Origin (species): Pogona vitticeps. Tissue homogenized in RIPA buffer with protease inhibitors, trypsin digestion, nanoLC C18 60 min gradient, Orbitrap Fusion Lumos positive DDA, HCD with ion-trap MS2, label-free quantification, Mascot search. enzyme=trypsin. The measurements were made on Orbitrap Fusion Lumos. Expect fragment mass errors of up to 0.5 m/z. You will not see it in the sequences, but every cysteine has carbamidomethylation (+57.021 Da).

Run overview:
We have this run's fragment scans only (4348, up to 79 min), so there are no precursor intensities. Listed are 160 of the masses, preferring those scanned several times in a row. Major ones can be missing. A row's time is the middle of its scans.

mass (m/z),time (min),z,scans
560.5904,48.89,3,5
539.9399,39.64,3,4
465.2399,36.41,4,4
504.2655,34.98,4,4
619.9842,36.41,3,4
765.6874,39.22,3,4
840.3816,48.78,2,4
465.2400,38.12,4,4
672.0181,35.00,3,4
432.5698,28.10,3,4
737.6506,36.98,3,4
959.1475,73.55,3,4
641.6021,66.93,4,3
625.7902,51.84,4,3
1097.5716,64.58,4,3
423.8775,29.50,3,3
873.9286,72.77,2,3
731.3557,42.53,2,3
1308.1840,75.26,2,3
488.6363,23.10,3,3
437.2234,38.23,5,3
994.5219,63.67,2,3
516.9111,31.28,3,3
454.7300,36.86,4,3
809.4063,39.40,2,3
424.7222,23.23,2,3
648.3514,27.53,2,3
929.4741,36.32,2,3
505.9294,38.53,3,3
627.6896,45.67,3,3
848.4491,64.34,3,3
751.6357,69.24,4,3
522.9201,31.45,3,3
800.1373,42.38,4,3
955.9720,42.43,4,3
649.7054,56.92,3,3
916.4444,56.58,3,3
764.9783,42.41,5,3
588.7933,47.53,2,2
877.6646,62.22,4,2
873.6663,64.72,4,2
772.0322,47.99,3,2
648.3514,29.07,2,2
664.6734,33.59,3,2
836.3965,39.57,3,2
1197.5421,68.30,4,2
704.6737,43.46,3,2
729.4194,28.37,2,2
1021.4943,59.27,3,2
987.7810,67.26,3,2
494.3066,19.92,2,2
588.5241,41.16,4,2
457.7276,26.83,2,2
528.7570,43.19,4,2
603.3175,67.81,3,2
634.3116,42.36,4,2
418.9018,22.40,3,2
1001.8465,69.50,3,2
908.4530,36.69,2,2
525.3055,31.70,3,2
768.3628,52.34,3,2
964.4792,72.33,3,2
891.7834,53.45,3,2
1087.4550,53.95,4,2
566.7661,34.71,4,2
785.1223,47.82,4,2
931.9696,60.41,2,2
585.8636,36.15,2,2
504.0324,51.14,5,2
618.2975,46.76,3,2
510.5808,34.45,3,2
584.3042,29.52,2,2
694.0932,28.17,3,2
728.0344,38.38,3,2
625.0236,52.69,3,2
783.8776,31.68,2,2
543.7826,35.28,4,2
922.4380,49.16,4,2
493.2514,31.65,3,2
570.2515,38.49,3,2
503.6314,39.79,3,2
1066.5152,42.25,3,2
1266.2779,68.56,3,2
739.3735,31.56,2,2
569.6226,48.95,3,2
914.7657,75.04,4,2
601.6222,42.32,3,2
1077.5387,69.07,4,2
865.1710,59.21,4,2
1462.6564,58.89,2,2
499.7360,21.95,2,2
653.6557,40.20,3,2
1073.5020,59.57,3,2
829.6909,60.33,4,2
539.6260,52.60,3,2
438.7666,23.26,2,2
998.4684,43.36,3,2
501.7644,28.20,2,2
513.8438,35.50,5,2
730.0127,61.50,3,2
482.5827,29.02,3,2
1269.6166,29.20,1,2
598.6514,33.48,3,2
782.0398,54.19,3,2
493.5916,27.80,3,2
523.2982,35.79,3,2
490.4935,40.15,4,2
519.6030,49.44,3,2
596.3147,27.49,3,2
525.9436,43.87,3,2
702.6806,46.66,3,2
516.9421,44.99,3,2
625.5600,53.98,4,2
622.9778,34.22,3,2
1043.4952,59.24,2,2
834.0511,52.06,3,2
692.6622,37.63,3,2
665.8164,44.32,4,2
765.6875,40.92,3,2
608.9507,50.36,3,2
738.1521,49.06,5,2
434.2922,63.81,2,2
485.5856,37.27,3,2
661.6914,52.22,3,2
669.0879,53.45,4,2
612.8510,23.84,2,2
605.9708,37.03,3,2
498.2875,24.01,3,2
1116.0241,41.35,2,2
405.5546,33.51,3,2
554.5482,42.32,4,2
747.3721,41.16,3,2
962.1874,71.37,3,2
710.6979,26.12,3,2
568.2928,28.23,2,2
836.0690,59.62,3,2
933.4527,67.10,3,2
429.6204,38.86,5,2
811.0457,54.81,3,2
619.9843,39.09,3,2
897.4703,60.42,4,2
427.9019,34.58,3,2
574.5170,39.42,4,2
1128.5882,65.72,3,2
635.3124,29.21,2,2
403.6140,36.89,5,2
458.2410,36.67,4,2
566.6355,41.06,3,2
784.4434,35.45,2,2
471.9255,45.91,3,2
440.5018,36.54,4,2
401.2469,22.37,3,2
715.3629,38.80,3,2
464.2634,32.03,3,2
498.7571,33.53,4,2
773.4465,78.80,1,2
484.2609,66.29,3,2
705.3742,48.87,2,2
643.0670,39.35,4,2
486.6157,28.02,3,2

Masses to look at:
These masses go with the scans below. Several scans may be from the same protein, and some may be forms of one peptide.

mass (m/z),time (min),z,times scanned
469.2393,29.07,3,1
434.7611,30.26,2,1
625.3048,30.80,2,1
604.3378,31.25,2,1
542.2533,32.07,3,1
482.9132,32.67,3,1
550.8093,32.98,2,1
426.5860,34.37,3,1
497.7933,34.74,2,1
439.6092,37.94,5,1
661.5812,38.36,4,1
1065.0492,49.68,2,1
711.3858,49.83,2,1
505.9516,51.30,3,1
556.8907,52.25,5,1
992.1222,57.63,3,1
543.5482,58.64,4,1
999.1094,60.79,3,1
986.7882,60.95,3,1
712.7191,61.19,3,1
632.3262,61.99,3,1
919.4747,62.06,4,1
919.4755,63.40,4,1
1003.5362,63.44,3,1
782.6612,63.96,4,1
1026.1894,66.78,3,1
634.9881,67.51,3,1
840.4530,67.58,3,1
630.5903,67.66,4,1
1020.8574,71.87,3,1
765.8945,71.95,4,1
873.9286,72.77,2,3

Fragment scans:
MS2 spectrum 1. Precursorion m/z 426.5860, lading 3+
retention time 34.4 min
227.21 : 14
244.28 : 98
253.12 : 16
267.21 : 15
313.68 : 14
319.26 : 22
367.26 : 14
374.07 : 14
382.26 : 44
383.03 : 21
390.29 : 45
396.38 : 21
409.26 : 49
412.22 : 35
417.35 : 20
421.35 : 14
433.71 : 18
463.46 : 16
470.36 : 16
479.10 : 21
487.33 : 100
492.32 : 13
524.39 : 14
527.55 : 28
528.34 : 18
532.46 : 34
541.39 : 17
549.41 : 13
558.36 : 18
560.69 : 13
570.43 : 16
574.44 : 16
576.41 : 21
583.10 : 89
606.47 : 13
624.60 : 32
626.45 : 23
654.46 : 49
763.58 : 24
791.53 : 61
Proposed sequence: ITGRLIHPASGR (99%)
What each peak is: 319.26: y3; 390.29: y4; 487.33: y5; 532.46: y10^2; 583.10: y11^2; 541.39: b5; 654.46: b6; 791.53: b7; 396.38: b7^2; 244.28: a3 or y5^2

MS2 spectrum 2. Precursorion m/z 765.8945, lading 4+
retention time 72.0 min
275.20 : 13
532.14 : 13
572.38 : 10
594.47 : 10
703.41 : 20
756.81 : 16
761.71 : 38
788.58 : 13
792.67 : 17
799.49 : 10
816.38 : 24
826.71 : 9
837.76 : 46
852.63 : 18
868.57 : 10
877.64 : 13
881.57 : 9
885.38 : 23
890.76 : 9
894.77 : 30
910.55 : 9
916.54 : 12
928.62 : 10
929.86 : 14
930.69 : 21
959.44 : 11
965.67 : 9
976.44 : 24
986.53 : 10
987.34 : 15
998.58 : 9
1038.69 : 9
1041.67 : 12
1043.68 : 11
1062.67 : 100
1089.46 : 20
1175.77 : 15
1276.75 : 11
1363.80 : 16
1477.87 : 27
Proposed sequence: NCPEAMICIIANPVNSTIPITSEIFKK (99%)
What each peak is: 852.63: y7; 965.67: y8; 1062.67: y9; 532.14: y9^2; 1175.77: y10; 1276.75: y11; 1363.80: y12; 1477.87: y13; 837.76: y15^2; 894.77: y16^2; 986.53: y18^2; 572.38: b5; 703.41: b6; 816.38: b7; 976.44: b8; 1089.46: b9; 792.67: b14^2; 959.44: b8-NH3; 275.20: y2 or b2; 929.86: y25^3 or y17^2; 761.71: prec-H2O^4

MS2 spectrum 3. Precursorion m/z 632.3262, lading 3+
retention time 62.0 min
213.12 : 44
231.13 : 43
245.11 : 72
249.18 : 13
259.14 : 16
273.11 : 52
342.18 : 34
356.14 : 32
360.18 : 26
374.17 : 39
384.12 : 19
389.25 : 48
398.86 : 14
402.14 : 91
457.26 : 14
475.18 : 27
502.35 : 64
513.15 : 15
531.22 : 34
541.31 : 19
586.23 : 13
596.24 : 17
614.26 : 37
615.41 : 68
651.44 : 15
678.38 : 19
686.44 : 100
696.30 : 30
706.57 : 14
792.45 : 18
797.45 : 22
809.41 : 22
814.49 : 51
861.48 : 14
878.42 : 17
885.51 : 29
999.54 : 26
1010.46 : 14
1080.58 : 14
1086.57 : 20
Proposed sequence: FTEFGNLSNAQAILGNAK (99%)
What each peak is: 389.25: y4; 502.35: y5; 615.41: y6; 686.44: y7; 814.49: y8; 885.51: y9; 999.54: y10; 1086.57: y11; 249.18: b2; 696.30: b6; 809.41: b7; 1010.46: b9; 541.31: b10^2; 797.45: y8-NH3; 231.13: b2-H2O; 360.18: b3-H2O; 678.38: b6-H2O; 792.45: b7-NH3; 878.42: b8-H2O; 596.24: b11-H2O^2

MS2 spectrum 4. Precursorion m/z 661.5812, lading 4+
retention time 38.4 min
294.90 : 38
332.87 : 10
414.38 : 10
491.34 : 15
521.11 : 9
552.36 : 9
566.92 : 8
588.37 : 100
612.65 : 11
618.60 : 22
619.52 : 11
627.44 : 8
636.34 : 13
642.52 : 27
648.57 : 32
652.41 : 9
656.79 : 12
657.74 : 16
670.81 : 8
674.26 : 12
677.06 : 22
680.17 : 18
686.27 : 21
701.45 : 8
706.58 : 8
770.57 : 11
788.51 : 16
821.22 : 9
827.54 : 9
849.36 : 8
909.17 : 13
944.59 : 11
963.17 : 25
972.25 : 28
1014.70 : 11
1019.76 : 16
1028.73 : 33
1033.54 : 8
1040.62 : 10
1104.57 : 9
Proposed sequence: RIEQHYFEGHNKASSASLPSSAAR (99%)
What each peak is: 491.34: y5; 588.37: y6; 294.90: y6^2; 701.45: y7; 788.51: y8; 1033.54: y11; 1104.57: y12; 674.26: y14^2; 909.17: y18^2; 332.87: b5^2; 827.54: b6; 414.38: b6^2; 552.36: b8^2; 849.36: b14^2; 566.92: b14^3; 972.25: b17^2; 648.57: b17^3; 1028.73: b18^2; 686.27: b18^3; 963.17: b17-H2O^2; 1019.76: b18-H2O^2; 706.58: b11^2 or y20^3; 770.57: b12^2 or y8-H2O

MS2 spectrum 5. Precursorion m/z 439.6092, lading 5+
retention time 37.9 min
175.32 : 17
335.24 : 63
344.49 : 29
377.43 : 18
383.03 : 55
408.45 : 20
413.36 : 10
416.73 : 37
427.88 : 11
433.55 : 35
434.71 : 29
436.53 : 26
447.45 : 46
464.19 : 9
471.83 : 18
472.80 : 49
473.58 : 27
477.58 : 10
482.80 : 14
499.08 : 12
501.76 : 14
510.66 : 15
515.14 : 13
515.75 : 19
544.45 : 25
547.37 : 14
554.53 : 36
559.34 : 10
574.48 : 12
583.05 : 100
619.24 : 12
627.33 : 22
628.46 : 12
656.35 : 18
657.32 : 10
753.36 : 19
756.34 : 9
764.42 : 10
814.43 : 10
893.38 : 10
Proposed sequence: HEERPDEHGYISREFHR (90%)
What each peak is: 175.32: y1; 472.80: y7^2; 554.53: y8^2; 583.05: y9^2; 764.42: b6; 893.38: b7; 447.45: b7^2; 515.75: b8^2; 344.49: b8^3; 544.45: b9^2; 814.43: y6-NH3; 383.03: b6^2 or y9-H2O^3

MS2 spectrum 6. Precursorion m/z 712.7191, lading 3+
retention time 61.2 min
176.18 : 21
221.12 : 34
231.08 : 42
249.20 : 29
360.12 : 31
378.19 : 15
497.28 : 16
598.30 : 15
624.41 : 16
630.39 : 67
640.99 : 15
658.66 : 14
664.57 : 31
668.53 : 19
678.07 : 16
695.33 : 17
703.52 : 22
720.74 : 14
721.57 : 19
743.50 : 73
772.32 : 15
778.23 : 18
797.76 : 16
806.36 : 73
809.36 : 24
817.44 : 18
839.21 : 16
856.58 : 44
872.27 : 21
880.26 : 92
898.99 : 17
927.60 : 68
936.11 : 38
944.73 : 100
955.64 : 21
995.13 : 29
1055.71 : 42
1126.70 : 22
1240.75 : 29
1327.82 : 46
Against scan 3, this peptide measures about 241.18 Da heavier. Recurring here: that scan's b2 and b7. Moved by the same mass: that scan's y4 to 630.39 (y6 here), y5 to 743.50 (y7 here), y6 to 856.58 (y8 here), y7 to 927.60 (y9 here), y8 to 1055.71 (y10 here).
Proposed sequence: FTEFGNLSNAQAILGNAKIK (99%)
What each peak is: 630.39: y6; 743.50: y7; 856.58: y8; 927.60: y9; 1055.71: y10; 1126.70: y11; 1240.75: y12; 1327.82: y13; 664.57: y13^2; 720.74: y14^2; 778.23: y15^2; 806.36: y16^2; 880.26: y17^2; 944.73: y18^2; 995.13: y19^2; 249.20: b2; 378.19: b3; 809.36: b7; 640.99: b12^2; 231.08: b2-H2O; 360.12: b3-H2O; 221.12: a2; 497.28: a4

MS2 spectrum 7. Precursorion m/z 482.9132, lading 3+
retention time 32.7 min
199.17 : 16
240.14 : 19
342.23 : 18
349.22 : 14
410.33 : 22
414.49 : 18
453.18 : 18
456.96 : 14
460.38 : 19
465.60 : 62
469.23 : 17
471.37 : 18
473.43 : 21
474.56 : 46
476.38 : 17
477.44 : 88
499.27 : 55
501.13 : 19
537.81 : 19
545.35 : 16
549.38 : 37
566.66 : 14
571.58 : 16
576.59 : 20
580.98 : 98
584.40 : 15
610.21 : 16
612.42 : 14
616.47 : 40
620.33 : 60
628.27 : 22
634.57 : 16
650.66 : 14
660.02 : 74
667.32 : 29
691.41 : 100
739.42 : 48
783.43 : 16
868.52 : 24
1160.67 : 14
Proposed sequence: KSAPDEKAAAEAMK (99%)
What each peak is: 349.22: y3; 549.38: y5; 620.33: y6; 691.41: y7; 410.33: y8^2; 474.56: y9^2; 1160.67: y11; 580.98: y11^2; 616.47: y12^2; 660.02: y13^2; 499.27: b5; 628.27: b6; 414.49: b8^2; 199.17: b2-NH3; 610.21: b6-H2O; 476.38: b10-H2O^2

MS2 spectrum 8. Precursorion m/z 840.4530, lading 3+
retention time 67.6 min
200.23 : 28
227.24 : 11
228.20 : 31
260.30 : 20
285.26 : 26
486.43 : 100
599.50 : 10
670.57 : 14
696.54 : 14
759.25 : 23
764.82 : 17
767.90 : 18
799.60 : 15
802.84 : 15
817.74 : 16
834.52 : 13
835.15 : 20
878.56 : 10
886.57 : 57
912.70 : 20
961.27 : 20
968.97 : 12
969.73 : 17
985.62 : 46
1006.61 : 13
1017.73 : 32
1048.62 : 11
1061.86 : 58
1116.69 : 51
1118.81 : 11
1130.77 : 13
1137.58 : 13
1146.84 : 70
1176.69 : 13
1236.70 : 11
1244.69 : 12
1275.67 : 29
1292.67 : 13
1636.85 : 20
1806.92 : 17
Proposed sequence: NLGIGKISSFEEKMVSEAIPELK (99%)
What each peak is: 260.30: y2; 486.43: y4; 599.50: y5; 670.57: y6; 799.60: y7; 886.57: y8; 985.62: y9; 1116.69: y10; 1244.69: y11; 912.70: y16^2; 968.97: y17^2; 1061.86: y19^2; 1146.84: y21^2; 764.82: y21^3; 802.84: y22^3; 228.20: b2; 285.26: b3; 696.54: b7; 1275.67: b12; 767.90: b14^2; 817.74: b15^2; 961.27: b18^2; 1130.77: b21^2; 200.23: a2; 1017.73: b19^2 or b10; 834.52: prec-H2O^3

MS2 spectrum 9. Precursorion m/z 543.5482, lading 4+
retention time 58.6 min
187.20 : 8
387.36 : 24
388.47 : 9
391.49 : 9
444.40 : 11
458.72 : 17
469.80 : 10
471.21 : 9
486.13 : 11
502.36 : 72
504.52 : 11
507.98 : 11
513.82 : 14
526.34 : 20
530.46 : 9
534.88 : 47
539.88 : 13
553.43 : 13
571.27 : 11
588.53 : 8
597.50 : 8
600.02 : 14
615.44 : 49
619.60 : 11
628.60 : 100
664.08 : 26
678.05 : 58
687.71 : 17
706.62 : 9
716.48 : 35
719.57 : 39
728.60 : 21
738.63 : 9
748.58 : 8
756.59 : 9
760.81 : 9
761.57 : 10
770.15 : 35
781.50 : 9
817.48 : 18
Proposed sequence: HGVYNPNRIFGVTTLDIVR (99%)
What each peak is: 387.36: y3; 502.36: y4; 615.44: y5; 716.48: y6; 817.48: y7; 571.27: b5; 469.80: b8^2; 526.34: b9^2; 600.02: b10^2; 628.60: b11^2; 678.05: b12^2; 728.60: b13^2; 597.50: y5-H2O; 619.60: b11-H2O^2; 719.57: b13-H2O^2; 770.15: b14-H2O^2; 388.47: y3 iso1

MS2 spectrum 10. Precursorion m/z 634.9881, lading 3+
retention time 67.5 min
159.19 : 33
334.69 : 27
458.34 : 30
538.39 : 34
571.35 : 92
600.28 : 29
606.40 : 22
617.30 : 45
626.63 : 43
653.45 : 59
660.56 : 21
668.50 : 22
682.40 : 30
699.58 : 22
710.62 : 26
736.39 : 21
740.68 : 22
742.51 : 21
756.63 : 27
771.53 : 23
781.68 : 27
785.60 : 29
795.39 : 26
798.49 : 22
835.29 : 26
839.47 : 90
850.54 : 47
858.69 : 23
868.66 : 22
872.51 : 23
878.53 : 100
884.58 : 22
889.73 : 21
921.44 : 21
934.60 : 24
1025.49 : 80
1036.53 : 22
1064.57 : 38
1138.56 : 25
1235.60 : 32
Proposed sequence: REGDLPPLWWDYVTR (99%)
What each peak is: 538.39: y4; 653.45: y5; 839.47: y6; 1025.49: y7; 1138.56: y8; 1235.60: y9; 458.34: b4; 571.35: b5; 668.50: b6; 334.69: b6^2; 878.53: b8; 1064.57: b9; 159.19: Imm-W

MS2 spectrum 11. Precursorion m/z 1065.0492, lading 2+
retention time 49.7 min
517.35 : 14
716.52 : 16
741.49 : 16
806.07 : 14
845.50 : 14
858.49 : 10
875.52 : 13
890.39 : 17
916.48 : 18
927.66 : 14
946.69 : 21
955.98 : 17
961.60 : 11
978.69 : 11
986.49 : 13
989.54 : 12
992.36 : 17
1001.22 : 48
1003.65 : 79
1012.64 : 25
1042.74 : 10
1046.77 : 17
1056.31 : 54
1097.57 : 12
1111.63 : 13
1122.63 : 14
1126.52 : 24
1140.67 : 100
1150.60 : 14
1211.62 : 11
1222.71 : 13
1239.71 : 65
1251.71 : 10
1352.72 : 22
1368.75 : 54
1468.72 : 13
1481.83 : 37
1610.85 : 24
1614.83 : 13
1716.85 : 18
Proposed sequence: MSGGWELEVHGTEAKLTRK (99%)
What each peak is: 517.35: y4; 716.52: y6; 845.50: y7; 946.69: y8; 1003.65: y9; 1140.67: y10; 1239.71: y11; 1368.75: y12; 1481.83: y13; 741.49: y13^2; 1610.85: y14; 806.07: y14^2; 927.66: y16^2; 955.98: y17^2; 890.39: b8; 989.54: b9; 1126.52: b10; 986.49: y9-NH3; 1122.63: y10-H2O; 1222.71: y11-NH3; 1056.31: prec-H2O^2

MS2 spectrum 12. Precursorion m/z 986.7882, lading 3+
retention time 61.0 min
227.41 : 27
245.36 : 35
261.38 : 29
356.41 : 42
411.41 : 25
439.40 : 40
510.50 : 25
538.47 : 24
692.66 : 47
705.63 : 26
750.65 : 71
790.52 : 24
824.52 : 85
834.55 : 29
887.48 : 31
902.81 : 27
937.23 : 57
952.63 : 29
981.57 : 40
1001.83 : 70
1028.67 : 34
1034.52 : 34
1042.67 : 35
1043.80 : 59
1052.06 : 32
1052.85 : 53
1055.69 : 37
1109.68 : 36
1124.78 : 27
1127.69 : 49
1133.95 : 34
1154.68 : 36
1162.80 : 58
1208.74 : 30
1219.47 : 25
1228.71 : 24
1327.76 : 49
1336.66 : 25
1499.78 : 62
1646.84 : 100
Proposed sequence: YGAFVKPQHVTVGDFPEETYGLEDEM (99%)
What each peak is: 1034.52: y18^2; 439.40: b4; 538.47: b5; 1028.67: b9; 1127.69: b10; 1228.71: b11; 1327.76: b12; 1499.78: b14; 750.65: b14^2; 1646.84: b15; 937.23: b17^2; 1001.83: b18^2; 1052.06: b19^2; 1133.95: b20^2; 1109.68: b10-H2O; 1124.78: b20-H2O^2

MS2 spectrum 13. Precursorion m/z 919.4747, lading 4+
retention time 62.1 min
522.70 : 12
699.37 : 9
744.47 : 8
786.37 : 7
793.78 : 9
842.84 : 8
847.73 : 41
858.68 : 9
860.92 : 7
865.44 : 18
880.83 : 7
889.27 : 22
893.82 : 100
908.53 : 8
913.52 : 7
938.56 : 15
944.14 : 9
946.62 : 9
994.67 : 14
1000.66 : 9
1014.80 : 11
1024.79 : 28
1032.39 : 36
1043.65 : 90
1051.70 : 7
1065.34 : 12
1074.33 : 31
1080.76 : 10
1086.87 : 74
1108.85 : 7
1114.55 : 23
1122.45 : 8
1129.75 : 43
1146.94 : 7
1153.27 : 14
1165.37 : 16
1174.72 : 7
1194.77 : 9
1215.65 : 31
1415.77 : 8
Proposed sequence: YMM[Oxidation]PKGVDPSKVASALSPDGVLSITAPTTGQAALER (45%) / YM[Oxidation]MPKGVDPSKVASALSPDGVLSITAPTTGQAALER (45%)
What each peak is, taking the likeliest candidate: 744.47: y7; 946.62: y9; 1043.65: y10; 522.70: y10^2; 1114.55: y11; 1215.65: y12; 913.52: y28^3; 1122.45: b10; 1024.79: b20^2; 1074.33: b21^2; 1065.34: b21-H2O^2; 938.56: b8 or b18^2; 1415.77: y14 or b28^2

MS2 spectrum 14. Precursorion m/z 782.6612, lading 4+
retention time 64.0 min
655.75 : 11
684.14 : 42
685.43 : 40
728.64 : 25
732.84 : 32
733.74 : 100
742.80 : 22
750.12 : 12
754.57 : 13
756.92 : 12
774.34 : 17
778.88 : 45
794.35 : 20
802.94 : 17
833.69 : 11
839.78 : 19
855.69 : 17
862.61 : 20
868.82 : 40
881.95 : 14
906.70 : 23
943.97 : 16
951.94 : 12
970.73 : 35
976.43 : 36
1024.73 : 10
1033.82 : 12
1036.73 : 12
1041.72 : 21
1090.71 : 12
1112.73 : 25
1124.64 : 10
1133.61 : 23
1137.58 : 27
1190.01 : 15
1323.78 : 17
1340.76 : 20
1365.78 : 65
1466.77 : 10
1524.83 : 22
Proposed sequence: NSPLISHLSLYDIAHTPGVAADLSHIETR (99%)
What each peak is: 855.69: y7; 970.73: y8; 1041.72: y9; 1112.73: y10; 1365.78: y13; 1466.77: y14; 733.74: y14^2; 1033.82: y19^2; 1133.61: y21^2; 839.78: y23^3; 868.82: y24^3; 976.43: y27^3; 862.61: b8; 1340.76: b12; 1524.83: b14; 881.95: b16^2; 1137.58: b22^2; 1323.78: b12-NH3; 951.94: b27^3 or y18^2; 1024.73: y9-NH3 or y19-H2O^2

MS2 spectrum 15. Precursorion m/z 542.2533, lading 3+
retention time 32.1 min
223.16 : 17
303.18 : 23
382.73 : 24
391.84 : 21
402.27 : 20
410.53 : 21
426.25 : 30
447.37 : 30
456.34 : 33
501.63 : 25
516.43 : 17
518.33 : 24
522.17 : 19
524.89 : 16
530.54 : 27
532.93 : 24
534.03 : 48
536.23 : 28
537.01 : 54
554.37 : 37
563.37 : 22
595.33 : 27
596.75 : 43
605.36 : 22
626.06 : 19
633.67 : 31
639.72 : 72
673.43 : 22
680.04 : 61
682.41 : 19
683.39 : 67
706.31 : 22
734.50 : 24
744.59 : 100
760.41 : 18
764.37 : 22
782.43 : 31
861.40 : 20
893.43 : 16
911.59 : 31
Relative to scan 5, this peptide measures about 569.27 Da lighter. Recurring here: that scan's b6, b7 and b7^2.
Proposed sequence: HEERPDEHGYISR (99%)
What each peak is: 595.33: y5; 861.40: y7; 680.04: y11^2; 744.59: y12^2; 764.37: b6; 382.73: b6^2; 893.43: b7; 447.37: b7^2; 626.06: b10^2; 682.41: b11^2; 673.43: b11-H2O^2

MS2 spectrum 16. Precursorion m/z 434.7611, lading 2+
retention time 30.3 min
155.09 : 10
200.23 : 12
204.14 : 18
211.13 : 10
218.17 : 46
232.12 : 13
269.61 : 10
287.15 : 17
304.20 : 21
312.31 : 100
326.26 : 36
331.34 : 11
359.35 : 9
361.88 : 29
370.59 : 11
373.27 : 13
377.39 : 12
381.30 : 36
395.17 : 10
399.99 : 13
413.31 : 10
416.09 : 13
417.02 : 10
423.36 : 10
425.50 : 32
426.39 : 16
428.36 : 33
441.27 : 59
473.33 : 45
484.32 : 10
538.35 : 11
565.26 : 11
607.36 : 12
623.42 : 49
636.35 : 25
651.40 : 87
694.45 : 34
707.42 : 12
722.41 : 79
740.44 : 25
Proposed sequence: FRHPLAK (98%)
What each peak is: 218.17: y2; 331.34: y3; 428.36: y4; 565.26: y5; 304.20: b2; 441.27: b3; 538.35: b4; 651.40: b5; 326.26: b5^2; 722.41: b6; 200.23: y2-H2O; 287.15: b2-NH3; 413.31: a3; 425.50: prec-H2O^2

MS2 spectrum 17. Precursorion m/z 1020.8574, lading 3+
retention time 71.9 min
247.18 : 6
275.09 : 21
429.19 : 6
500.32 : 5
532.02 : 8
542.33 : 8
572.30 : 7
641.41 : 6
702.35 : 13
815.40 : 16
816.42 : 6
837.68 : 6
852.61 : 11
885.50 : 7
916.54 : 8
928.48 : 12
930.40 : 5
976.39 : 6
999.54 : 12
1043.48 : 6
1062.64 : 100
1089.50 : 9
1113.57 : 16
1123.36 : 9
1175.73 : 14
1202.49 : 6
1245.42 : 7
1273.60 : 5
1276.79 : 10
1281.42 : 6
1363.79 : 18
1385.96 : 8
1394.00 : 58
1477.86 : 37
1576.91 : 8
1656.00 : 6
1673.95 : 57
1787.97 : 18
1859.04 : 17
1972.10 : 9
Same neutral mass as scan 2, at another charge and at about the same time. Recurring here: scan 2's y7, y9, y9^2, y10, y11, y12, y13 and y15^2.
Proposed sequence: NCPEAMICIIANPVNSTIPITSEIFKK (99%)
What each peak is: 852.61: y7; 1062.64: y9; 532.02: y9^2; 1175.73: y10; 1276.79: y11; 1363.79: y12; 1477.86: y13; 1576.91: y14; 1673.95: y15; 837.68: y15^2; 1787.97: y16; 1859.04: y17; 930.40: y17^2; 1972.10: y18; 1043.48: y19^2; 1123.36: y20^2; 1245.42: y22^2; 275.09: b2; 572.30: b5; 976.39: b8; 1089.50: b9; 1202.49: b10; 1273.60: b11; 1656.00: y15-H2O; 885.50: y16-H2O^2; 247.18: a2; 1394.00: y25^2 or b25^2

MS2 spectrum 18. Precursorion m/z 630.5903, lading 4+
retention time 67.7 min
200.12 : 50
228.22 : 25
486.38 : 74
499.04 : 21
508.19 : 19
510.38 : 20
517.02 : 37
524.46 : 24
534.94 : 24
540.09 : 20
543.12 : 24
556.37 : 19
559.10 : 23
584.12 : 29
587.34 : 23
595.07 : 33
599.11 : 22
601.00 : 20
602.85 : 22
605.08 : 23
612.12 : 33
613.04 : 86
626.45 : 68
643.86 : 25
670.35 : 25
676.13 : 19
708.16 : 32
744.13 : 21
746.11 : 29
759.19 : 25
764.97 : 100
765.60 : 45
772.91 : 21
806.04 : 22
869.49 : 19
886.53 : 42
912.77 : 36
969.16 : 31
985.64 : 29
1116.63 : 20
The same neutral mass as scan 8, in a different charge state and at about the same time. Recurring here: that scan's y4, y6, y8, y9, y10, y16^2, y17^2 and y21^3.
Proposed sequence: NLGIGKISSFEEKMVSEAIPELK (99%)
What each peak is: 486.38: y4; 670.35: y6; 886.53: y8; 985.64: y9; 1116.63: y10; 559.10: y10^2; 912.77: y16^2; 969.16: y17^2; 708.16: y19^3; 746.11: y20^3; 764.97: y21^3; 228.22: b2; 200.12: a2; 626.45: prec-H2O^4

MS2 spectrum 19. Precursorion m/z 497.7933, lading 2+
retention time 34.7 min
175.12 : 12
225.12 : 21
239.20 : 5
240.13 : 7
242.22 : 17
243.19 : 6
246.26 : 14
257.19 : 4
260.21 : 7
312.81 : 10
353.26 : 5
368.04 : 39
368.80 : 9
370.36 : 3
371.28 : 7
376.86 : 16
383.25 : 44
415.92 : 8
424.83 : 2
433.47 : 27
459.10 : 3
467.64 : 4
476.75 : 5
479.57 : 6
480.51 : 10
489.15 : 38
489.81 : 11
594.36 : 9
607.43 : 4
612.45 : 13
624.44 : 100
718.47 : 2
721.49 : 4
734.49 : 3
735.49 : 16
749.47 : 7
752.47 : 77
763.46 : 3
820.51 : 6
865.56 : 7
Proposed sequence: [Acetyl]-SIQKIHAR (99%)
What each peak is: 175.12: y1; 246.26: y2; 383.25: y3; 624.44: y5; 312.81: y5^2; 752.47: y6; 376.86: y6^2; 865.56: y7; 433.47: y7^2; 243.19: b2; 371.28: b3; 612.45: b5; 749.47: b6; 820.51: b7; 607.43: y5-NH3; 734.49: y6-H2O; 735.49: y6-NH3; 225.12: b2-H2O; 353.26: b3-H2O; 594.36: b5-H2O; 721.49: a6; 489.15: prec-H2O^2

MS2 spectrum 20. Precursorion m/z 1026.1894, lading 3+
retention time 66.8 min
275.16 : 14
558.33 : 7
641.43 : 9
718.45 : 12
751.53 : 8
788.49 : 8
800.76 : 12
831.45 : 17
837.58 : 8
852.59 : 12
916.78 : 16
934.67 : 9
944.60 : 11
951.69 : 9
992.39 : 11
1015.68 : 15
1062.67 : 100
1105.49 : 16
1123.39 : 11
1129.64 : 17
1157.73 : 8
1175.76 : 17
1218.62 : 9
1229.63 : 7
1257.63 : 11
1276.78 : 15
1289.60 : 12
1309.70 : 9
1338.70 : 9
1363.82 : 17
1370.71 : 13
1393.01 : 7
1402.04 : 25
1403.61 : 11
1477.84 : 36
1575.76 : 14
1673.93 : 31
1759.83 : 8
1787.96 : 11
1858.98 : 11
Compared with scan 17, the neutral mass is about 16.00 Da heavier. Recurring here: that scan's y11, y12, y13, y15, y15^2, y16, y17 and y20^2. Moved by the same mass: that scan's b8 to 992.39, b9 to 1105.49, b10 to 1218.62, b11 to 1289.60.
Proposed sequence: NCPEAM[Oxidation]ICIIANPVNSTIPITSEIFKK (99%)
What each peak is: 751.53: y6; 852.59: y7; 1062.67: y9; 1175.76: y10; 1276.78: y11; 1363.82: y12; 1477.84: y13; 1673.93: y15; 837.58: y15^2; 1787.96: y16; 1858.98: y17; 1123.39: y20^2; 992.39: b8; 1105.49: b9; 1218.62: b10; 1289.60: b11; 1403.61: b12; 800.76: b14^2; 951.69: b17^2; 1157.73: y10-H2O; 275.16: y2 or b2; 1402.04: y25^2 or b25^2

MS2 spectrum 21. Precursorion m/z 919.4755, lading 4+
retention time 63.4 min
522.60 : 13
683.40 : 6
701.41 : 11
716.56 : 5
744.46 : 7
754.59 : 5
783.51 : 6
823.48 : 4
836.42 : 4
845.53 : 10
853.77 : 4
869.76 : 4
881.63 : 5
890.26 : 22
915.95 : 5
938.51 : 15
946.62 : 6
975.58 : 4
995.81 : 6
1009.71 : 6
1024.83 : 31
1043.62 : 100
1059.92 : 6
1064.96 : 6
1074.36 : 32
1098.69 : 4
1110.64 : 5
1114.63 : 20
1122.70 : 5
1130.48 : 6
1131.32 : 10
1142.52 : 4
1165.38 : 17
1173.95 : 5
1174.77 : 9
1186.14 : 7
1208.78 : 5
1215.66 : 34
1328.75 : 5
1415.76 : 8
Proposed sequence: YMM[Oxidation]PKGVDPSKVASALSPDGVLSITAPTTGQAALER (45%) / YM[Oxidation]MPKGVDPSKVASALSPDGVLSITAPTTGQAALER (45%)
What each peak is, taking the likeliest candidate: 744.46: y7; 845.53: y8; 946.62: y9; 1043.62: y10; 522.60: y10^2; 1114.63: y11; 1215.66: y12; 1328.75: y13; 823.48: b7; 1122.70: b10; 754.59: b14^2; 890.26: b17^2; 1024.83: b20^2; 1074.36: b21^2; 938.51: b8 or b18^2; 1165.38: b23-H2O^2 or y35-H2O^3

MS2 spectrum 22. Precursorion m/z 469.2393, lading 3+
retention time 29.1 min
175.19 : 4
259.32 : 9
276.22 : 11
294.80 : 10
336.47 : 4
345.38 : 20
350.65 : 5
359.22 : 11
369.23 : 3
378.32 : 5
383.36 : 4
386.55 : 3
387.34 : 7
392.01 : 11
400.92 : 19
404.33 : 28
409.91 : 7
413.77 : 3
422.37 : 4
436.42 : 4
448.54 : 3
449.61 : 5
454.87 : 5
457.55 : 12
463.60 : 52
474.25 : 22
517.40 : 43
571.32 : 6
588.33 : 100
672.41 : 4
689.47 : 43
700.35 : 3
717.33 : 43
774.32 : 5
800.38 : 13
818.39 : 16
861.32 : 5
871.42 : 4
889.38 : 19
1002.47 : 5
Proposed sequence: RSDDNETALKTR (99%)
What each peak is: 175.19: y1; 276.22: y2; 404.33: y3; 517.40: y4; 259.32: y4^2; 689.47: y6; 345.38: y6^2; 474.25: b4; 588.33: b5; 717.33: b6; 818.39: b7; 889.38: b8; 1002.47: b9; 387.34: y3-NH3; 336.47: y6-H2O^2; 700.35: b6-NH3; 800.38: b7-H2O; 871.42: b8-H2O; 436.42: b8-H2O^2; 294.80: b5^2 or y5^2; 359.22: b3 or b6^2; 400.92: b7-H2O^2 or y7-H2O^2; 463.60: prec-H2O^3

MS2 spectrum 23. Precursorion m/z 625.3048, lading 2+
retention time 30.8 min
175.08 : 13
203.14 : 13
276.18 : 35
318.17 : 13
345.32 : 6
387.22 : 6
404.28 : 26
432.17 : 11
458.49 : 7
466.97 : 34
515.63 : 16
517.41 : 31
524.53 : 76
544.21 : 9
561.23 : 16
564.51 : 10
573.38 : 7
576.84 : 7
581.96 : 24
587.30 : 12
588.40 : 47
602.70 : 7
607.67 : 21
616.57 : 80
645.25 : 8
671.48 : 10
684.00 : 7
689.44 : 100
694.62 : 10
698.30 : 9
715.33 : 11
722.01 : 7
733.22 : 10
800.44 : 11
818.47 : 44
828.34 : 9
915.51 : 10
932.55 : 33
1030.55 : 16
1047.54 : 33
Relative to scan 22, the neutral mass is about 156.10 Da lighter. The peaks in common include scan 22's y2, y3, y4, y6 and y6^2. Moved by the same mass: scan 22's b4 to 318.17 (b3 here), b5 to 432.17 (b4 here), b6 to 561.23 (b5 here), b8 to 733.22 (b7 here).
Proposed sequence: SDDNETALKTR (99%)
What each peak is: 276.18: y2; 404.28: y3; 517.41: y4; 588.40: y5; 689.44: y6; 345.32: y6^2; 818.47: y7; 932.55: y8; 466.97: y8^2; 1047.54: y9; 524.53: y9^2; 581.96: y10^2; 203.14: b2; 318.17: b3; 432.17: b4; 561.23: b5; 733.22: b7; 387.22: y3-NH3; 671.48: y6-H2O; 800.44: y7-H2O; 915.51: y8-NH3; 1030.55: y9-NH3; 544.21: b5-NH3; 645.25: b6-NH3; 715.33: b7-H2O; 828.34: b8-H2O; 175.08: a2 or y1; 616.57: prec-H2O^2

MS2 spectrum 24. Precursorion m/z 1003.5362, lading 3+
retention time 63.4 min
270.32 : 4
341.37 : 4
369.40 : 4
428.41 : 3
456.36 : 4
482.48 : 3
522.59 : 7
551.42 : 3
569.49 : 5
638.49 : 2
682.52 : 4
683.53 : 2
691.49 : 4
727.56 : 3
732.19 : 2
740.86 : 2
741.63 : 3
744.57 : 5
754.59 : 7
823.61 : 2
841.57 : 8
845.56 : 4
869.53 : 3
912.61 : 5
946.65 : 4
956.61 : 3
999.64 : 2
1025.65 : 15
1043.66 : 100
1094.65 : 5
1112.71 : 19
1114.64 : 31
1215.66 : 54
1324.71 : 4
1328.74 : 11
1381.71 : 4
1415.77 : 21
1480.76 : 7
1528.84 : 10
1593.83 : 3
Proposed sequence: GVDPSKVASALSPDGVLSITAPTTGQAALER (99%)
What each peak is: 744.57: y7; 845.56: y8; 946.65: y9; 1043.66: y10; 522.59: y10^2; 1114.64: y11; 1215.66: y12; 1328.74: y13; 1415.77: y14; 1528.84: y15; 369.40: b4; 456.36: b5; 754.59: b8; 841.57: b9; 912.61: b10; 1025.65: b11; 1112.71: b12; 1324.71: b14; 1381.71: b15; 691.49: b15^2; 1480.76: b16; 740.86: b16^2; 1593.83: b17; 727.56: y7-NH3; 823.61: b9-H2O; 1094.65: b12-H2O; 682.52: b15-H2O^2; 732.19: b16-H2O^2; 341.37: a4; 428.41: a5

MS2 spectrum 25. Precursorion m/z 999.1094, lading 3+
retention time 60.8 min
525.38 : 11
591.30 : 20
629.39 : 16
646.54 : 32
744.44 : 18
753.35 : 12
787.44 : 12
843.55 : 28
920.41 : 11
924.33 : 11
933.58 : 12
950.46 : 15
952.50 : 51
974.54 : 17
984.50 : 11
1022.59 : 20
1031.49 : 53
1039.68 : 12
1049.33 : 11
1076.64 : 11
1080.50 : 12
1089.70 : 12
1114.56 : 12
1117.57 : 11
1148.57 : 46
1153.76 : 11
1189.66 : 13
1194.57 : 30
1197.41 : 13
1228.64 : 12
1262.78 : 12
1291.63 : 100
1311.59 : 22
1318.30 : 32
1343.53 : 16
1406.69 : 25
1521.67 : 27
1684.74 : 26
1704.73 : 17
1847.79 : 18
Proposed sequence: TPYPTGYGDPVYYDDPYGMVDYYKR (99%)
What each peak is: 629.39: y4; 744.44: y5; 843.55: y6; 974.54: y7; 1031.49: y8; 1194.57: y9; 1291.63: y10; 646.54: y10^2; 1406.69: y11; 1521.67: y12; 1684.74: y13; 1847.79: y14; 924.33: y14^2; 1022.59: y16^2; 952.50: b9; 525.38: b10^2; 1148.57: b11; 1311.59: b12; 1704.73: b15; 1117.57: b20-H2O^2

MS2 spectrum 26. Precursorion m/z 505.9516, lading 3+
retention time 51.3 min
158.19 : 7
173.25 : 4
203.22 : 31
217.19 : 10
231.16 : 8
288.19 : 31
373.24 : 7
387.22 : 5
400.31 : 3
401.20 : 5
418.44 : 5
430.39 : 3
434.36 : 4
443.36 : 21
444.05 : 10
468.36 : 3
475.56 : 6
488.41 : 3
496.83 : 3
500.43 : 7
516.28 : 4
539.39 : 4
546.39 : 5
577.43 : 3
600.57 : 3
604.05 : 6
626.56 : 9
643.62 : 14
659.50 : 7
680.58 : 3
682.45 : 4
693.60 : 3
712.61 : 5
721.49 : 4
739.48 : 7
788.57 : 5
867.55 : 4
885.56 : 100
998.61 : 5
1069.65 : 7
Proposed sequence: MVSEAIPELKASIK (98%)
What each peak is: 418.44: y4; 546.39: y5; 659.50: y6; 788.57: y7; 885.56: y8; 443.36: y8^2; 998.61: y9; 1069.65: y10; 643.62: y12^2; 231.16: b2; 867.55: y8-H2O; 434.36: y8-H2O^2; 203.22: a2

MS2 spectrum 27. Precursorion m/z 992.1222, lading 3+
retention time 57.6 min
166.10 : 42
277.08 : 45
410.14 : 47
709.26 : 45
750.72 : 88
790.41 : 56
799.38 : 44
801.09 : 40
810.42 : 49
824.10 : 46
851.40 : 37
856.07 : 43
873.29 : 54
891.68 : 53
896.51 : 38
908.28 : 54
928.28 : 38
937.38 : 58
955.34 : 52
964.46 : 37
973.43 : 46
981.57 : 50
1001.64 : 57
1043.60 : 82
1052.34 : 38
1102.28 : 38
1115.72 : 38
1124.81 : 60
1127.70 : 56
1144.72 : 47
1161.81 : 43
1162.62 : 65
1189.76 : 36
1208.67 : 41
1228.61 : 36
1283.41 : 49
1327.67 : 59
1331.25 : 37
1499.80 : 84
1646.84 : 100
Compared with scan 12, the neutral mass is about 16.00 Da heavier. Shared peaks include that scan's b10, b11, b12, b14, b14^2, b15, b18^2 and b19^2.
Proposed sequence: YGAFVKPQHVTVGDFPEETYGLEDEM[Oxidation] (99%)
What each peak is: 166.10: y1; 410.14: y3; 709.26: y6; 973.43: y8; 1127.70: b10; 1228.61: b11; 1327.67: b12; 1499.80: b14; 750.72: b14^2; 1646.84: b15; 824.10: b15^2; 1001.64: b18^2; 1052.34: b19^2; 1283.41: b23^2; 856.07: b23^3; 937.38: b17^2 or b25^3

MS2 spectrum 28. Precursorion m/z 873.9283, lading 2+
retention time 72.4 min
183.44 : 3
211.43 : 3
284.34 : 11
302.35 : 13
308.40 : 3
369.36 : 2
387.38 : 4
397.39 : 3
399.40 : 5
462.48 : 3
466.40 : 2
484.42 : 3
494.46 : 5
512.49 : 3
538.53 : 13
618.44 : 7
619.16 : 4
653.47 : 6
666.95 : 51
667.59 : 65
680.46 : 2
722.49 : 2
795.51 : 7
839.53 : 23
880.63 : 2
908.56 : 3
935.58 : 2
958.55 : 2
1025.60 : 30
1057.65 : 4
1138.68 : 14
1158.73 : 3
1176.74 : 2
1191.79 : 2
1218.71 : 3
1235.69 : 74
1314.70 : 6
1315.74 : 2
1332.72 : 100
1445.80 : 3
Relative to scan 10, this peptide measures about 156.10 Da lighter. Shared peaks include scan 10's y4, y5, y6, y7, y8 and y9. Moved by the same mass: scan 10's b4 to 302.35 (b3 here), b6 to 512.49 (b5 here), b8 to 722.49 (b7 here), b9 to 908.56 (b8 here).
Proposed sequence: EGDLPPLWWDYVTR (99%)
What each peak is: 538.53: y4; 653.47: y5; 839.53: y6; 1025.60: y7; 1138.68: y8; 1235.69: y9; 618.44: y9^2; 1332.72: y10; 666.95: y10^2; 1445.80: y11; 302.35: b3; 512.49: b5; 722.49: b7; 908.56: b8; 1218.71: y9-NH3; 1314.70: y10-H2O; 284.34: b3-H2O; 397.39: b4-H2O; 494.46: b5-H2O; 1191.79: b10-H2O; 387.38: a4; 484.42: a5; 880.63: a8

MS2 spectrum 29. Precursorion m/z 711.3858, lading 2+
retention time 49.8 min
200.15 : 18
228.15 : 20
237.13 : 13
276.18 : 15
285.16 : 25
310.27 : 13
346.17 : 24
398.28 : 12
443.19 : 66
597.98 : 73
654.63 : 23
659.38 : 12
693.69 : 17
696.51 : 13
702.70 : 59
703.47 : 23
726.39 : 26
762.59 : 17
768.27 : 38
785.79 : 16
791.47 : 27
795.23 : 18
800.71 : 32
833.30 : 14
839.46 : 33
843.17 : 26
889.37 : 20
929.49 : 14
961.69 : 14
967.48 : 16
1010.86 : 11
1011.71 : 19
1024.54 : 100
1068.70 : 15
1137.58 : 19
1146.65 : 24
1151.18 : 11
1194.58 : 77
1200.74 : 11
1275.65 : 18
Against scan 8, this peptide measures about 1097.58 Da lighter. Recurring here: scan 8's b2, b3, b7 and b12. Shifted by that mass, divided by the ion's charge: scan 8's y21^2 to 597.98 (y11^2 here).
Proposed sequence: NLGIGKISSFEEK (99%)
What each peak is: 276.18: y2; 726.39: y6; 839.46: y7; 967.48: y8; 1024.54: y9; 1137.58: y10; 1194.58: y11; 597.98: y11^2; 654.63: y12^2; 228.15: b2; 285.16: b3; 398.28: b4; 696.51: b7; 1146.65: b11; 1275.65: b12; 200.15: a2; 702.70: prec-H2O^2

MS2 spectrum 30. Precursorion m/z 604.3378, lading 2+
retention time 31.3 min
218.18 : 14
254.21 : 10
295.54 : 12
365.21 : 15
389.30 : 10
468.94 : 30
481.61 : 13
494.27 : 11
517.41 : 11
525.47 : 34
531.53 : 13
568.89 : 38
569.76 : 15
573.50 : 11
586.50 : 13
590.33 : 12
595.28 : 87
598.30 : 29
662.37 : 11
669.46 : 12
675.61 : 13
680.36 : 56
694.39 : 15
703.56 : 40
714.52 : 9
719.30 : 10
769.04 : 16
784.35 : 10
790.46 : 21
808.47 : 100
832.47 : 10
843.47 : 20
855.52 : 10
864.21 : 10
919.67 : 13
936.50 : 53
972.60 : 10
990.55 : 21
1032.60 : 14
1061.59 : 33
Proposed sequence: ASIKKGEEFAK (99%)
What each peak is: 218.18: y2; 365.21: y3; 494.27: y4; 680.36: y6; 808.47: y7; 936.50: y8; 468.94: y8^2; 525.47: y9^2; 568.89: y10^2; 714.52: b7; 843.47: b8; 990.55: b9; 1061.59: b10; 531.53: b10^2; 662.37: y6-H2O; 790.46: y7-H2O; 1032.60: y9-NH3; 254.21: b3-H2O; 972.60: b9-H2O; 595.28: prec-H2O^2

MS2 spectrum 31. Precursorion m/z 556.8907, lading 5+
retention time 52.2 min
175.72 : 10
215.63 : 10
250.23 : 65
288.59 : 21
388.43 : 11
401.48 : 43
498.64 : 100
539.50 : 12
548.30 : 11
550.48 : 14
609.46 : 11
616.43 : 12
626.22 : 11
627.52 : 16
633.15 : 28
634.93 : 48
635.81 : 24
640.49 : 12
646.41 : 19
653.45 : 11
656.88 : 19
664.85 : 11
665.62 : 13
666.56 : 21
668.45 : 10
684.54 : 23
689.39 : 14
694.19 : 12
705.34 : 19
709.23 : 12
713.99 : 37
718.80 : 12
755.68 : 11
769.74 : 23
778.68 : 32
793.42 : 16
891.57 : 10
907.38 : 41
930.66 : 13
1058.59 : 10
Proposed sequence: SYHEEFNPPKVPLKDDVTGEPLIR (99%)
What each peak is: 401.48: y3; 498.64: y4; 627.52: y5; 684.54: y6; 755.68: y20^3; 646.41: b5; 793.42: b6; 907.38: b7; 891.57: b15^2; 633.15: b16^3; 609.46: y5-H2O; 666.56: y6-H2O; 388.43: b3 or b6-H2O^2

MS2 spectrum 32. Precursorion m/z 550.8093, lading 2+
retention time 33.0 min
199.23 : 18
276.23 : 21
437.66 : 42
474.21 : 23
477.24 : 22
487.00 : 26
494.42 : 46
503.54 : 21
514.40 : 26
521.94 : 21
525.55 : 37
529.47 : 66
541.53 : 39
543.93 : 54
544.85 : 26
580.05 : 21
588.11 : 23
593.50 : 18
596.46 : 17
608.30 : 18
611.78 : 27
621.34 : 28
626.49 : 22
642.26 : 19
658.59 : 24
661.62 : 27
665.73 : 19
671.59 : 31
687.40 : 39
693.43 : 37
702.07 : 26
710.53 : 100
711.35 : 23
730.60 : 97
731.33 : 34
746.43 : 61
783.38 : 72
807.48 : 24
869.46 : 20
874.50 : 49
Proposed sequence: no confident match

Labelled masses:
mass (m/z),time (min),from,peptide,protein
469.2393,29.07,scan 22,RSDDNETALKTR,AK2
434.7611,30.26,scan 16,FRHPLAK,ENO3
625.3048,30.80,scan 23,SDDNETALKTR,AK2
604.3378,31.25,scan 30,ASIKKGEEFAK,MDH2
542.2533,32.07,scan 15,HEERPDEHGYISR,HSPB6
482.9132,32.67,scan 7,KSAPDEKAAAEAMK,glutathione transferase (A0A6J0U0U1)
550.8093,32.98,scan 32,not assigned,-
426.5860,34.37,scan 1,ITGRLIHPASGR,AK2
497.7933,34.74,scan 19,[Acetyl]-SIQKIHAR,ENO3
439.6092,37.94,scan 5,HEERPDEHGYISREFHR,HSPB6
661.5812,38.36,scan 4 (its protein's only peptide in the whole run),RIEQHYFEGHNKASSASLPSSAAR,MTX2 (rests on one peptide)
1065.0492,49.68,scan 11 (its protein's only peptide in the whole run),MSGGWELEVHGTEAKLTRK,C1QBP (rests on one peptide)
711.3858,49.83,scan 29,NLGIGKISSFEEK,MDH2
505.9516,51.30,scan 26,MVSEAIPELKASIK,MDH2
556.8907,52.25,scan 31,SYHEEFNPPKVPLKDDVTGEPLIR,AK2
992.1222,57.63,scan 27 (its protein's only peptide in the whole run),YGAFVKPQHVTVGDFPEETYGLEDEM[Oxidation],TBCB (rests on one peptide)
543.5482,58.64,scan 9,HGVYNPNRIFGVTTLDIVR,MDH2
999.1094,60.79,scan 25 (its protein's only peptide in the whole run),TPYPTGYGDPVYYDDPYGMVDYYKR,RNA-binding protein 4B-like isoform X1 (A0A6J0VEC9) (rests on one peptide)
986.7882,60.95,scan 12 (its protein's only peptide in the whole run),YGAFVKPQHVTVGDFPEETYGLEDEM,TBCB (rests on one peptide)
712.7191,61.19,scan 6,FTEFGNLSNAQAILGNAKIK,Hemoglobin subunit beta-1-like (A0A6J0TGC1) (or a close relative)
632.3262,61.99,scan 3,FTEFGNLSNAQAILGNAK,Hemoglobin subunit beta-1-like (A0A6J0TGC1) (or a close relative)
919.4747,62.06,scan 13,YMM[Oxidation]PKGVDPSKVASALSPDGVLSITAPTTGQAALER (site uncertain),HSPB6
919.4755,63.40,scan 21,YMM[Oxidation]PKGVDPSKVASALSPDGVLSITAPTTGQAALER (site uncertain),HSPB6
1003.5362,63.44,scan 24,GVDPSKVASALSPDGVLSITAPTTGQAALER,HSPB6
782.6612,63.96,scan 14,NSPLISHLSLYDIAHTPGVAADLSHIETR,MDH2
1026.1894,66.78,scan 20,NCPEAM[Oxidation]ICIIANPVNSTIPITSEIFKK,MDH2
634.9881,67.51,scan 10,REGDLPPLWWDYVTR,NDUFB9
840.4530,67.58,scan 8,NLGIGKISSFEEKMVSEAIPELK,MDH2
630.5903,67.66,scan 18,NLGIGKISSFEEKMVSEAIPELK,MDH2
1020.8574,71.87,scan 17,NCPEAMICIIANPVNSTIPITSEIFKK,MDH2
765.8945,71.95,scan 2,NCPEAMICIIANPVNSTIPITSEIFKK,MDH2
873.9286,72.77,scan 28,EGDLPPLWWDYVTR,NDUFB9

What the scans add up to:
- Scans 1, 22, 23 and 31: 4 peptides of Adenylate kinase 2, mitochondrial (AK2, A0A6J0U8C5). These scans cover residues 144-191 of its 244 residues.
- Scans 2, 8, 9, 14, 17, 18, 20, 26, 29 and 30: 7 peptides of Malate dehydrogenase (MDH2, A0ABM5EMH6). These scans cover residues 46-74, 131-176 and 302-335 of its 338 residues.
- Scans 3 and 6: 2 peptides of Hemoglobin subunit beta-1-like (LOC110078124, A0A6J0TGC1). These scans cover residues 43-62 of its 147 residues.
- Scans 5, 13, 15, 21 and 24: 4 peptides of Heat shock protein beta-6 (HSPB6, A0A6J0VBQ9). These scans cover residues 103-119 and 121-156 of its 171 residues.
- Scans 10 and 28: 2 peptides of NADH dehydrogenase [ubiquinone] 1 beta subcomplex subunit 9 (NDUFB9, A0A6J0TX65). These scans cover residues 154-168 of its 174 residues.
- Scans 16 and 19: 2 peptides of Beta-enolase (ENO3, A0ABM5EJR9). These scans cover residues 2-9 and 428-434 of its 434 residues.